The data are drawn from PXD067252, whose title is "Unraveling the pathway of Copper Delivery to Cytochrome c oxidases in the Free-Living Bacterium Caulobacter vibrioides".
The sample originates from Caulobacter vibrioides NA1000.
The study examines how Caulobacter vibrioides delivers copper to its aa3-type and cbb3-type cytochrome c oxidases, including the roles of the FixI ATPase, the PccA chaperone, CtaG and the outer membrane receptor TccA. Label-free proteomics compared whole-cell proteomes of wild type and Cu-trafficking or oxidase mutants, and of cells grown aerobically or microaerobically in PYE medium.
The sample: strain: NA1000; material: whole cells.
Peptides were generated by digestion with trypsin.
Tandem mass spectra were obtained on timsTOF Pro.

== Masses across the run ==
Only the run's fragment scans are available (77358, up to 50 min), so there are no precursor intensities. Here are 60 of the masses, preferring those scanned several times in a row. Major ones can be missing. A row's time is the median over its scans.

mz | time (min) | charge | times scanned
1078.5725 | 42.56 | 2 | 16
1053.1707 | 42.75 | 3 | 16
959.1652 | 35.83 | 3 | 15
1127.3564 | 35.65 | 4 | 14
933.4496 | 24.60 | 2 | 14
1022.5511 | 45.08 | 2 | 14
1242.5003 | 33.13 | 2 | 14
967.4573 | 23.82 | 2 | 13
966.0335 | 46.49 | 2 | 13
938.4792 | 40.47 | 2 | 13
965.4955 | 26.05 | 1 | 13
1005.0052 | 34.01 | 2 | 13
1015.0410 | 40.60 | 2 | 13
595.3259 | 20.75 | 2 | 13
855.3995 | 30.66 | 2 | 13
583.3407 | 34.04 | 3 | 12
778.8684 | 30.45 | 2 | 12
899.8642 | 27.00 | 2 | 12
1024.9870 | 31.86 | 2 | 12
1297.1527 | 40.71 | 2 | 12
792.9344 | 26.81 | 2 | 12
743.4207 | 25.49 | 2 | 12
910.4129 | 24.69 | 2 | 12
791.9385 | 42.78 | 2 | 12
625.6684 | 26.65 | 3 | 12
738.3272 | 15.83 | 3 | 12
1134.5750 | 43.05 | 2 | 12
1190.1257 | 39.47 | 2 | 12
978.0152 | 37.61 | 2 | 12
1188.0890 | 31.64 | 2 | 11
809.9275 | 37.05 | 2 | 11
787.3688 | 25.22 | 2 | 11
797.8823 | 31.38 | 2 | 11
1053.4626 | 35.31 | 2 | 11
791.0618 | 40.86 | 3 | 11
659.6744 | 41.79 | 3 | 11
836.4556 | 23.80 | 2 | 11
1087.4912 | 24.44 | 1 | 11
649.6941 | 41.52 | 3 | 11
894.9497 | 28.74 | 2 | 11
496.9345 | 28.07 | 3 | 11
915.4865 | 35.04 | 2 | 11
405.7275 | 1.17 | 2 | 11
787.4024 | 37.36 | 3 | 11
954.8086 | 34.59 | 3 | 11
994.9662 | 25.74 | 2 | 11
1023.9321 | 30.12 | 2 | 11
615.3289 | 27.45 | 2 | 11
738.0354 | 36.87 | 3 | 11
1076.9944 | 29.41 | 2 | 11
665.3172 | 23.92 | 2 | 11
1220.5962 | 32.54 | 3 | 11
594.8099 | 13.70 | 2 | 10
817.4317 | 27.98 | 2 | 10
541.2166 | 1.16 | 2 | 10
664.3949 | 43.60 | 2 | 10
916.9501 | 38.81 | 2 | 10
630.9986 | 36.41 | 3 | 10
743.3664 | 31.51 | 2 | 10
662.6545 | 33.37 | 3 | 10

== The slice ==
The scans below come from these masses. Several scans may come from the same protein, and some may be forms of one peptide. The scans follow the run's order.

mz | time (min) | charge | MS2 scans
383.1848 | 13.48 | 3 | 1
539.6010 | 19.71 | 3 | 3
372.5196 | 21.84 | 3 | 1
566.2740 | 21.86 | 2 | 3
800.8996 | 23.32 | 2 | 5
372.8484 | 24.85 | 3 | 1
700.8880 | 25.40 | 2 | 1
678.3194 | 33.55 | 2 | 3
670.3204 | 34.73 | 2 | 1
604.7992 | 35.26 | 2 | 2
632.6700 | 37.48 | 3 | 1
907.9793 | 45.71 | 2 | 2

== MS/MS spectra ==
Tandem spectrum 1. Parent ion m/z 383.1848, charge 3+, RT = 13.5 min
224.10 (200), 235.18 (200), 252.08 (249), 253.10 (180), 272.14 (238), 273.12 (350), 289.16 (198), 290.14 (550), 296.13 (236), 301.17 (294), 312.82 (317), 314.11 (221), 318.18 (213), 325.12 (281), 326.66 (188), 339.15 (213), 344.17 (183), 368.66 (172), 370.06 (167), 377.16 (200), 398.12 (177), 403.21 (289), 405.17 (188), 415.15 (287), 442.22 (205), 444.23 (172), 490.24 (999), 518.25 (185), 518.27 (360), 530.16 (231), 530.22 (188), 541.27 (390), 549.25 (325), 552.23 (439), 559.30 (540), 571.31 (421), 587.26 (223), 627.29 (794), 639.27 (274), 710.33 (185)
First choice: M[Oxidation]LLM[Oxidation]HSNNR (99%)
Source protein: Elongation factor G (fusA, B8H414)
Explained peaks:
224.10 200 unknown
235.18 200 unknown
252.08 249 unknown
253.10 180 unknown
272.14 238 y2-NH3
273.12 350 unknown
289.16 198 y2
290.14 550 unknown
296.13 236 unknown
301.17 294 unknown
312.82 317 unknown
314.11 221 unknown
318.18 213 unknown
325.12 281 unknown
326.66 188 unknown
339.15 213 unknown
344.17 183 unknown
368.66 172 unknown
370.06 167 unknown
377.16 200 unknown
398.12 177 unknown
403.21 289 y3
405.17 188 unknown
415.15 287 unknown
442.22 205 unknown
444.23 172 unknown
490.24 999 y4
518.25 185 unknown
518.27 360 unknown
530.16 231 unknown
530.22 188 unknown
541.27 390 unknown
549.25 325 unknown
552.23 439 unknown
559.30 540 unknown
571.31 421 unknown
587.26 223 unknown
627.29 794 y5
639.27 274 unknown
710.33 185 y6-CH4SO

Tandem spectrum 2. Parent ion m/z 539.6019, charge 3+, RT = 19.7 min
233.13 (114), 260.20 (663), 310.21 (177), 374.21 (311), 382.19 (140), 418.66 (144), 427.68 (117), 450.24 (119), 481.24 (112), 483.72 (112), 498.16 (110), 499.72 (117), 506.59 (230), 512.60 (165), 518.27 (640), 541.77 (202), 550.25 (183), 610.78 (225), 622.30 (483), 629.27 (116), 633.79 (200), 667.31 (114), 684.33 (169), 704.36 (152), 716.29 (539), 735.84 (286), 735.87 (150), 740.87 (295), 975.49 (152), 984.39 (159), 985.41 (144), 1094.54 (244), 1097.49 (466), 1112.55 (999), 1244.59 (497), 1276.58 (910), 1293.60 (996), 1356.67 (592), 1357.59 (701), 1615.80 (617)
First choice: M[Oxidation]LLMHSNNREDIK (99%)
Source protein: Elongation factor G (fusA, B8H414)
Explained peaks:
233.13 114 a2
260.20 663 y2
310.21 177 b3-CH4SO
374.21 311 b3
382.19 140 unknown
418.66 144 unknown
427.68 117 unknown
450.24 119 unknown
481.24 112 unknown
483.72 112 unknown
498.16 110 unknown
499.72 117 unknown
506.59 230 unknown
512.60 165 unknown
518.27 640 p-CH4SO+++
541.77 202 unknown
550.25 183 unknown
610.78 225 unknown
622.30 483 y10++
629.27 116 unknown
633.79 200 unknown
667.31 114 unknown
684.33 169 unknown
704.36 152 unknown
716.29 539 unknown
735.84 286 b12++
735.87 150 unknown
740.87 295 unknown
975.49 152 y8
984.39 159 unknown
985.41 144 unknown
1094.54 244 y9-H2O
1097.49 466 unknown
1112.55 999 y9
1244.59 497 unknown
1276.58 910 unknown
1293.60 996 b11-CH4SO
1356.67 592 y11
1357.59 701 b11
1615.80 617 unknown

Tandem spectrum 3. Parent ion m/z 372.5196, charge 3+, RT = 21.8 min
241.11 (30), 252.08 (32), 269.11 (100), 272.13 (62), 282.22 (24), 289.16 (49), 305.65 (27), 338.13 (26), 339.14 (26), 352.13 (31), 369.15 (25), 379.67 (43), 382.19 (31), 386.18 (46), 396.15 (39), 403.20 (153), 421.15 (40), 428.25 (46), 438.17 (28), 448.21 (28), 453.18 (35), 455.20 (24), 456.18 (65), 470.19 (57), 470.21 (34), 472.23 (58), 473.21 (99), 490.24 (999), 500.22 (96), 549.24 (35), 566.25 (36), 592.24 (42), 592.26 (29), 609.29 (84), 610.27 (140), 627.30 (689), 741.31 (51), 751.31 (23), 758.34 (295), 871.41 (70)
Relative to scan 1, this peptide measures about 32.00 Da lighter. Recurring here: scan 1's y2, y3, y4 and y5.
First choice: MLLMHSNNR (99%)
Source protein: Elongation factor G (fusA, B8H414)
Explained peaks:
241.11 30 internal-MH-CO
252.08 32 unknown
269.11 100 internal-MH
272.13 62 y2-NH3
282.22 24 unknown
289.16 49 y2
305.65 27 unknown
338.13 26 unknown
339.14 26 internal-HSN
352.13 31 unknown
369.15 25 unknown
379.67 43 y6++
382.19 31 internal-LMH
386.18 46 y3-NH3
396.15 39 unknown
403.20 153 y3
421.15 40 unknown
428.25 46 unknown
438.17 28 unknown
448.21 28 unknown
453.18 35 unknown
455.20 24 unknown
456.18 65 unknown
470.19 57 unknown
470.21 34 unknown
472.23 58 y4-H2O
473.21 99 y4-NH3
490.24 999 y4
500.22 96 unknown
549.24 35 unknown
566.25 36 unknown
592.24 42 unknown
592.26 29 unknown
609.29 84 y5-H2O
610.27 140 y5-NH3
627.30 689 y5
741.31 51 y6-NH3
751.31 23 unknown
758.34 295 y6
871.41 70 y7

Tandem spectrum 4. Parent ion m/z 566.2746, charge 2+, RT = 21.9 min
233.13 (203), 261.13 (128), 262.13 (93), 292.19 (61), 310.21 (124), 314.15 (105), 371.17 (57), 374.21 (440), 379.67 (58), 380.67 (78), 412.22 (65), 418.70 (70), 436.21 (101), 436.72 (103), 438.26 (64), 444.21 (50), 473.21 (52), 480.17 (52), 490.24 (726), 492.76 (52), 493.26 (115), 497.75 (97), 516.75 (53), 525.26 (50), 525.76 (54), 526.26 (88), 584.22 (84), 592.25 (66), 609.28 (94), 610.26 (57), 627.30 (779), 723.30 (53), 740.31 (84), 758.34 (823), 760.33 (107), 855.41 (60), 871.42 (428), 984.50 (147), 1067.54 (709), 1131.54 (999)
Against scan 3, this peptide measures about 16.00 Da heavier. Recurring here: that scan's y4, y5, y6, y6++ and y7.
First choice: M[Oxidation]LLMHSNNR (99%)
Source protein: Elongation factor G (fusA, B8H414)
Explained peaks:
233.13 203 a2
261.13 128 b2
262.13 93 unknown
292.19 61 unknown
310.21 124 b3-CH4SO
314.15 105 y5++
371.17 57 unknown
374.21 440 b3
379.67 58 y6++
380.67 78 unknown
412.22 65 unknown
418.70 70 unknown
436.21 101 y7++
436.72 103 y7++ isotope
438.26 64 unknown
444.21 50 unknown
473.21 52 y4-NH3
480.17 52 unknown
490.24 726 y4
492.76 52 y8++
493.26 115 unknown
497.75 97 unknown
516.75 53 unknown
525.26 50 unknown
525.76 54 unknown
526.26 88 unknown
584.22 84 unknown
592.25 66 unknown
609.28 94 y5-H2O
610.26 57 y5-NH3
627.30 779 y5
723.30 53 unknown
740.31 84 unknown
758.34 823 y6
760.33 107 unknown
855.41 60 unknown
871.42 428 y7
984.50 147 y8
1067.54 709 unknown
1131.54 999 p

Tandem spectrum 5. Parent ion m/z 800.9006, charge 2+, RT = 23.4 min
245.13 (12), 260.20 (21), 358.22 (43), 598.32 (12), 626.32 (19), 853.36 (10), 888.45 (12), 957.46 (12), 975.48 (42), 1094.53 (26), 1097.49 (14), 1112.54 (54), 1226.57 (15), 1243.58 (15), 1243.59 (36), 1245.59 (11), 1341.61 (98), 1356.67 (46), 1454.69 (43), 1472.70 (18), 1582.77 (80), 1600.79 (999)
Against scan 2, the neutral mass is about 16.00 Da lighter. Shared peaks include scan 2's y2, y8, y9 and y11. Shifted by that mass: scan 2's b3 to 358.22, b11 to 1341.61.
First choice: MLLMHSNNREDIK (99%)
Source protein: Elongation factor G (fusA, B8H414)
Explained peaks:
245.13 12 b2
260.20 21 y2
358.22 43 b3
598.32 12 a5
626.32 19 b5
853.36 10 unknown
888.45 12 y7
957.46 12 y8-H2O
975.48 42 y8
1094.53 26 y9-H2O
1097.49 14 unknown
1112.54 54 y9
1226.57 15 b10
1243.58 15 unknown
1243.59 36 y10
1245.59 11 unknown
1341.61 98 b11
1356.67 46 y11
1454.69 43 b12
1472.70 18 unknown
1582.77 80 unknown
1600.79 999 p

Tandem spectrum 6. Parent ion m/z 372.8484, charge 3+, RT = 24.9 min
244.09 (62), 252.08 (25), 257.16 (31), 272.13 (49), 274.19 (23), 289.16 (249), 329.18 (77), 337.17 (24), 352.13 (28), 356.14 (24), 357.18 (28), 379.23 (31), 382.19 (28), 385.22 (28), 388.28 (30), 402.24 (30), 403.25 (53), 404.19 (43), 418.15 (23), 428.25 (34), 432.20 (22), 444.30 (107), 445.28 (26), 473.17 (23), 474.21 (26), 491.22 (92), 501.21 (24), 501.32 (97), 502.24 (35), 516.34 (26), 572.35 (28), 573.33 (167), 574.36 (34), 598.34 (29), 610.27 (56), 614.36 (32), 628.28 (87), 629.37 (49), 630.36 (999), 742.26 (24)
Relative to scan 3, the neutral mass is about 0.99 Da heavier. Recurring here: that scan's y2. Moved by the same mass: scan 3's y3 to 404.19, y4 to 491.22, y5 to 628.28.
First choice: MLLMHSN[Deamidated]NR (98%)
Source protein: Elongation factor G (fusA, B8H414)
Explained peaks:
244.09 62 unknown
252.08 25 unknown
257.16 31 unknown
272.13 49 y2-NH3
274.19 23 unknown
289.16 249 y2
329.18 77 unknown
337.17 24 unknown
352.13 28 unknown
356.14 24 unknown
357.18 28 b6++
379.23 31 unknown
382.19 28 unknown
385.22 28 unknown
388.28 30 unknown
402.24 30 unknown
403.25 53 unknown
404.19 43 y3
418.15 23 unknown
428.25 34 unknown
432.20 22 unknown
444.30 107 unknown
445.28 26 unknown
473.17 23 unknown
474.21 26 unknown
491.22 92 y4
501.21 24 unknown
501.32 97 unknown
502.24 35 unknown
516.34 26 unknown
572.35 28 unknown
573.33 167 unknown
574.36 34 unknown
598.34 29 unknown
610.27 56 y5-H2O
614.36 32 unknown
628.28 87 y5
629.37 49 unknown
630.36 999 unknown
742.26 24 unknown

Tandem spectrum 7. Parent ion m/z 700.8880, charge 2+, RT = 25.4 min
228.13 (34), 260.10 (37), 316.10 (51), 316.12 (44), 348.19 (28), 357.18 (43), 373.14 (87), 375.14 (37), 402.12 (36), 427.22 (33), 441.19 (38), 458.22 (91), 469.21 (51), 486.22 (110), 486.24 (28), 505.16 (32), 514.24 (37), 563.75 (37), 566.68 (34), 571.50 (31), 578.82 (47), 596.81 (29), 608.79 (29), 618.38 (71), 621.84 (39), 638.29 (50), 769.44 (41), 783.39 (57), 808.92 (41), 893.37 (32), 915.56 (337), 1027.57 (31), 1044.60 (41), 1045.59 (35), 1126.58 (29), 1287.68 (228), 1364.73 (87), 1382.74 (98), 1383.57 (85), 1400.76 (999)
First choice: LGGEEPSIETIKK (99%)
Source protein: Elongation factor G (fusA, B8H414)
Explained peaks:
228.13 34 b3
260.10 37 unknown
316.10 51 unknown
316.12 44 internal-GEE
348.19 28 unknown
357.18 43 b4
373.14 87 internal-GGEE
375.14 37 unknown
402.12 36 unknown
427.22 33 unknown
441.19 38 unknown
458.22 91 a5
469.21 51 unknown
486.22 110 b5
486.24 28 unknown
505.16 32 unknown
514.24 37 unknown
563.75 37 unknown
566.68 34 unknown
571.50 31 unknown
578.82 47 y10-NH3++
596.81 29 unknown
608.79 29 unknown
618.38 71 y5
621.84 39 unknown
638.29 50 unknown
769.44 41 unknown
783.39 57 b8
808.92 41 unknown
893.37 32 unknown
915.56 337 y8
1027.57 31 y9-NH3
1044.60 41 y9
1045.59 35 unknown
1126.58 29 b11
1287.68 228 y12
1364.73 87 unknown
1382.74 98 unknown
1383.57 85 unknown
1400.76 999 p

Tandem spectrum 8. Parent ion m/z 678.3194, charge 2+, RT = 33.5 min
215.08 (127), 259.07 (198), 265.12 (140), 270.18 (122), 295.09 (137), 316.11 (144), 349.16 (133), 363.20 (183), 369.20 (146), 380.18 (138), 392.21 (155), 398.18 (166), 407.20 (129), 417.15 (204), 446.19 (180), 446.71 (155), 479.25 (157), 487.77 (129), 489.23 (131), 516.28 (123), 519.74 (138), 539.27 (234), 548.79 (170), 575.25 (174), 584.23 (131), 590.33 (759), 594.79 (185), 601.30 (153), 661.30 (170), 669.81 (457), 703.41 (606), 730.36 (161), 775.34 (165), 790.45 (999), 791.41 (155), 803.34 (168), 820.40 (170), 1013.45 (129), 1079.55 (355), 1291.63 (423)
First choice: M[Oxidation]ETGMSLLNSTR (90%)
Source protein: Elongation factor G (fusA, B8H414)
Explained peaks:
215.08 127 unknown
259.07 198 b2-H2O
265.12 140 unknown
270.18 122 unknown
295.09 137 unknown
316.11 144 unknown
349.16 133 unknown
363.20 183 y3
369.20 146 unknown
380.18 138 unknown
392.21 155 unknown
398.18 166 unknown
407.20 129 unknown
417.15 204 b4-H2O
446.19 180 unknown
446.71 155 unknown
479.25 157 unknown
487.77 129 unknown
489.23 131 unknown
516.28 123 unknown
519.74 138 unknown
539.27 234 unknown
548.79 170 unknown
575.25 174 unknown
584.23 131 unknown
590.33 759 y5
594.79 185 unknown
601.30 153 unknown
661.30 170 unknown
669.81 457 p-NH3++
703.41 606 y6
730.36 161 unknown
775.34 165 unknown
790.45 999 y7
791.41 155 unknown
803.34 168 unknown
820.40 170 unknown
1013.45 129 unknown
1079.55 355 y10
1291.63 423 unknown

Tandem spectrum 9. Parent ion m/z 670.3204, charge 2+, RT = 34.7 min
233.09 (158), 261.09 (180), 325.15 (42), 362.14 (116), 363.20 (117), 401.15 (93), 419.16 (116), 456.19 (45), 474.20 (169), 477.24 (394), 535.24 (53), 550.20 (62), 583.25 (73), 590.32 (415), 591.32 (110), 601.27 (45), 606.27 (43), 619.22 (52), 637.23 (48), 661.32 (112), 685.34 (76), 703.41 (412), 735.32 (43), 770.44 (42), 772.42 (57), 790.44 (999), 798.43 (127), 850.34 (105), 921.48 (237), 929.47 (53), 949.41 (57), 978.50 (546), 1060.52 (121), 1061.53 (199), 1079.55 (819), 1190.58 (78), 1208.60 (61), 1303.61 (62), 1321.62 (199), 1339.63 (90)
Relative to scan 8, the neutral mass is about 16.00 Da lighter. Shared peaks include that scan's y3, y5, y6, y7 and y10.
First choice: METGMSLLNSTR (99%)
Source protein: Elongation factor G (fusA, B8H414)
Explained peaks:
233.09 158 a2
261.09 180 b2
325.15 42 unknown
362.14 116 b3
363.20 117 y3
401.15 93 b4-H2O
419.16 116 b4
456.19 45 unknown
474.20 169 unknown
477.24 394 y4
535.24 53 unknown
550.20 62 b5
583.25 73 unknown
590.32 415 y5
591.32 110 unknown
601.27 45 unknown
606.27 43 unknown
619.22 52 b6-H2O
637.23 48 b6
661.32 112 p-H2O++
685.34 76 unknown
703.41 412 y6
735.32 43 unknown
770.44 42 unknown
772.42 57 unknown
790.44 999 y7
798.43 127 unknown
850.34 105 unknown
921.48 237 y8
929.47 53 unknown
949.41 57 unknown
978.50 546 y9
1060.52 121 unknown
1061.53 199 y10-H2O
1079.55 819 y10
1190.58 78 y11-H2O
1208.60 61 y11
1303.61 62 unknown
1321.62 199 unknown
1339.63 90 p
Apparently also in the isolation window: C[Carbamidomethyl]RPIGTLMMVDEAGSDEK (3+), giving y5 535.24, y6 606.27, b6 685.34, y7 735.32, b7 798.43, y8 850.34, b8 929.47, y9 949.41

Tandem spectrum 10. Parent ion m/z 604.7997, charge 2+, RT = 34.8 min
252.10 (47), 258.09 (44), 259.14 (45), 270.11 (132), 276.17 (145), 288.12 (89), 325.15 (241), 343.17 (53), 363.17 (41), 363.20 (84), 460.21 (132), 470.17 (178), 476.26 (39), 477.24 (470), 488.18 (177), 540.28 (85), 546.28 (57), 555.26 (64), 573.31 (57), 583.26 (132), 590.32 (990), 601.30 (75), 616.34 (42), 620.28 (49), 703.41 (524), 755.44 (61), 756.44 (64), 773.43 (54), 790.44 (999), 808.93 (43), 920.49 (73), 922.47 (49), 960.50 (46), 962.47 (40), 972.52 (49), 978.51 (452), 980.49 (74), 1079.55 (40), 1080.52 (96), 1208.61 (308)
Compared with scan 9, this peptide measures about 131.04 Da lighter. Recurring here: that scan's y3, y4, y5, y6, y7, y9 and y10. Moved by the same mass: scan 9's b4 to 288.12 (b3 here).
First choice: ETGMSLLNSTR (99%)
Source protein: Elongation factor G (fusA, B8H414)
Explained peaks:
252.10 47 unknown
258.09 44 unknown
259.14 45 y2-NH3
270.11 132 b3-H2O
276.17 145 y2
288.12 89 b3
325.15 241 unknown
343.17 53 unknown
363.17 41 unknown
363.20 84 y3
460.21 132 y4-NH3
470.17 178 unknown
476.26 39 unknown
477.24 470 y4
488.18 177 b5-H2O
540.28 85 y10++
546.28 57 unknown
555.26 64 unknown
573.31 57 unknown
583.26 132 unknown
590.32 990 y5
601.30 75 unknown
616.34 42 unknown
620.28 49 unknown
703.41 524 y6
755.44 61 unknown
756.44 64 unknown
773.43 54 unknown
790.44 999 y7
808.93 43 unknown
920.49 73 unknown
922.47 49 unknown
960.50 46 y9-H2O
962.47 40 unknown
972.52 49 unknown
978.51 452 y9
980.49 74 unknown
1079.55 40 y10
1080.52 96 unknown
1208.61 308 unknown

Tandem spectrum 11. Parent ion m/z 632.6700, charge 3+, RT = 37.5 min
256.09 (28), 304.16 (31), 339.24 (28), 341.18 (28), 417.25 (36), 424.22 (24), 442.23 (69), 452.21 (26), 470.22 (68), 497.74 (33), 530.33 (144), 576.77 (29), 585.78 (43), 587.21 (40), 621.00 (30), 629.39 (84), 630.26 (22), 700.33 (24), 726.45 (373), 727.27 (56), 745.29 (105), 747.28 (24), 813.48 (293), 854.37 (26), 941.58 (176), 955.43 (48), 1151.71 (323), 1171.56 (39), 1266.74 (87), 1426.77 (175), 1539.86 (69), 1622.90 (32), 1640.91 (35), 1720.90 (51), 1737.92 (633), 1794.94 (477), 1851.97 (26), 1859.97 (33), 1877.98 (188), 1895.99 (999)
First choice: T[Dehydrated]GDTLC[Carbamidomethyl]DPLKSPVILER (50%); else TGD[Dehydrated]TLC[Carbamidomethyl]DPLKSPVILER (25%); else TGDT[Dehydrated]LC[Carbamidomethyl]DPLKSPVILER (15%)
The fragments leave the site open.
Source protein: Elongation factor G (fusA, B8H414)
Explained peaks under the best match:
256.09 28 b3
304.16 31 y2
339.24 28 internal-PLK
341.18 28 unknown
417.25 36 y3
424.22 24 unknown
442.23 69 a5
452.21 26 b5-H2O
470.22 68 b5
497.74 33 unknown
530.33 144 y4
576.77 29 b11-H2O++
585.78 43 b11++
587.21 40 unknown
621.00 30 unknown
629.39 84 y5
630.26 22 b6
700.33 24 unknown
726.45 373 y6
727.27 56 b7-H2O
745.29 105 b7
747.28 24 unknown
813.48 293 y7
854.37 26 unknown
941.58 176 y8
955.43 48 b9
1151.71 323 y10
1171.56 39 unknown
1266.74 87 y11
1426.77 175 y12
1539.86 69 y13
1622.90 32 y14-H2O
1640.91 35 y14
1720.90 51 unknown
1737.92 633 y15-H2O
1794.94 477 y16-H2O
1851.97 26 unknown
1859.97 33 unknown
1877.98 188 unknown
1895.99 999 p

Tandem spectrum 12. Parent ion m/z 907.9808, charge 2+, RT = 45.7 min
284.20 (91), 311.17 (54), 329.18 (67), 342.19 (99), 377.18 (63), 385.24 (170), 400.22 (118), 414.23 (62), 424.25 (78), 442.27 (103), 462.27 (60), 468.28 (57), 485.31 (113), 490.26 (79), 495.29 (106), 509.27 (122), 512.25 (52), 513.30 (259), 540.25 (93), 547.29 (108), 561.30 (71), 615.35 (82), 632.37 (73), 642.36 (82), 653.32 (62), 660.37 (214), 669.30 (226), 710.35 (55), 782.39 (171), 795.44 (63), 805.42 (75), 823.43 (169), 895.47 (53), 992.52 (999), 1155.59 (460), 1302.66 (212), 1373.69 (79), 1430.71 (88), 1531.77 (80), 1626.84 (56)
First choice: AVLTGAFYPILC[Carbamidomethyl]GSAFK (99%)
Source protein: Elongation factor G (fusA, B8H414)
Explained peaks:
284.20 91 b3
311.17 54 unknown
329.18 67 unknown
342.19 99 unknown
377.18 63 internal-TGAF
385.24 170 b4
400.22 118 unknown
414.23 62 unknown
424.25 78 b5-H2O
442.27 103 b5
462.27 60 unknown
468.28 57 unknown
485.31 113 a6
490.26 79 unknown
495.29 106 b6-H2O
509.27 122 y5
512.25 52 unknown
513.30 259 b6
540.25 93 unknown
547.29 108 unknown
561.30 71 unknown
615.35 82 unknown
632.37 73 a7
642.36 82 b7-H2O
653.32 62 unknown
660.37 214 b7
669.30 226 y6
710.35 55 unknown
782.39 171 y7
795.44 63 a8
805.42 75 b8-H2O
823.43 169 b8
895.47 53 y8
992.52 999 y9
1155.59 460 y10
1302.66 212 y11
1373.69 79 y12
1430.71 88 y13
1531.77 80 y14
1626.84 56 y15-H2O

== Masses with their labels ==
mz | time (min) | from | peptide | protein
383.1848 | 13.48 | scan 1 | M[Oxidation]LLM[Oxidation]HSNNR | fusA
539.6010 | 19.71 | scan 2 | M[Oxidation]LLMHSNNREDIK | fusA
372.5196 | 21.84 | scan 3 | MLLMHSNNR | fusA
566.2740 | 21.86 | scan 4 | M[Oxidation]LLMHSNNR | fusA
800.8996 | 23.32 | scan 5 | MLLMHSNNREDIK | fusA
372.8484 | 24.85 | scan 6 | MLLMHSN[Deamidated]NR | fusA
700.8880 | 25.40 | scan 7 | LGGEEPSIETIKK | fusA
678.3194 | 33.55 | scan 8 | M[Oxidation]ETGMSLLNSTR | fusA
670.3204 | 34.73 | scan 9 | METGMSLLNSTR | fusA
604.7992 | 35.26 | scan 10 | ETGMSLLNSTR | fusA
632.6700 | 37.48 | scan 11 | T[Dehydrated]GDTLC[Carbamidomethyl]DPLKSPVILER (site uncertain) | fusA
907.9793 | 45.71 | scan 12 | AVLTGAFYPILC[Carbamidomethyl]GSAFK | fusA

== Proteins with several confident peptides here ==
- Scans 1, 2, 3, 4, 5, 6, 7, 8, 9, 10, 11 and 12: 7 peptides of Elongation factor G (fusA, B8H414). These scans cover residues 231-243, 248-264, 335-346, 355-367 and 385-401 of its 692 residues.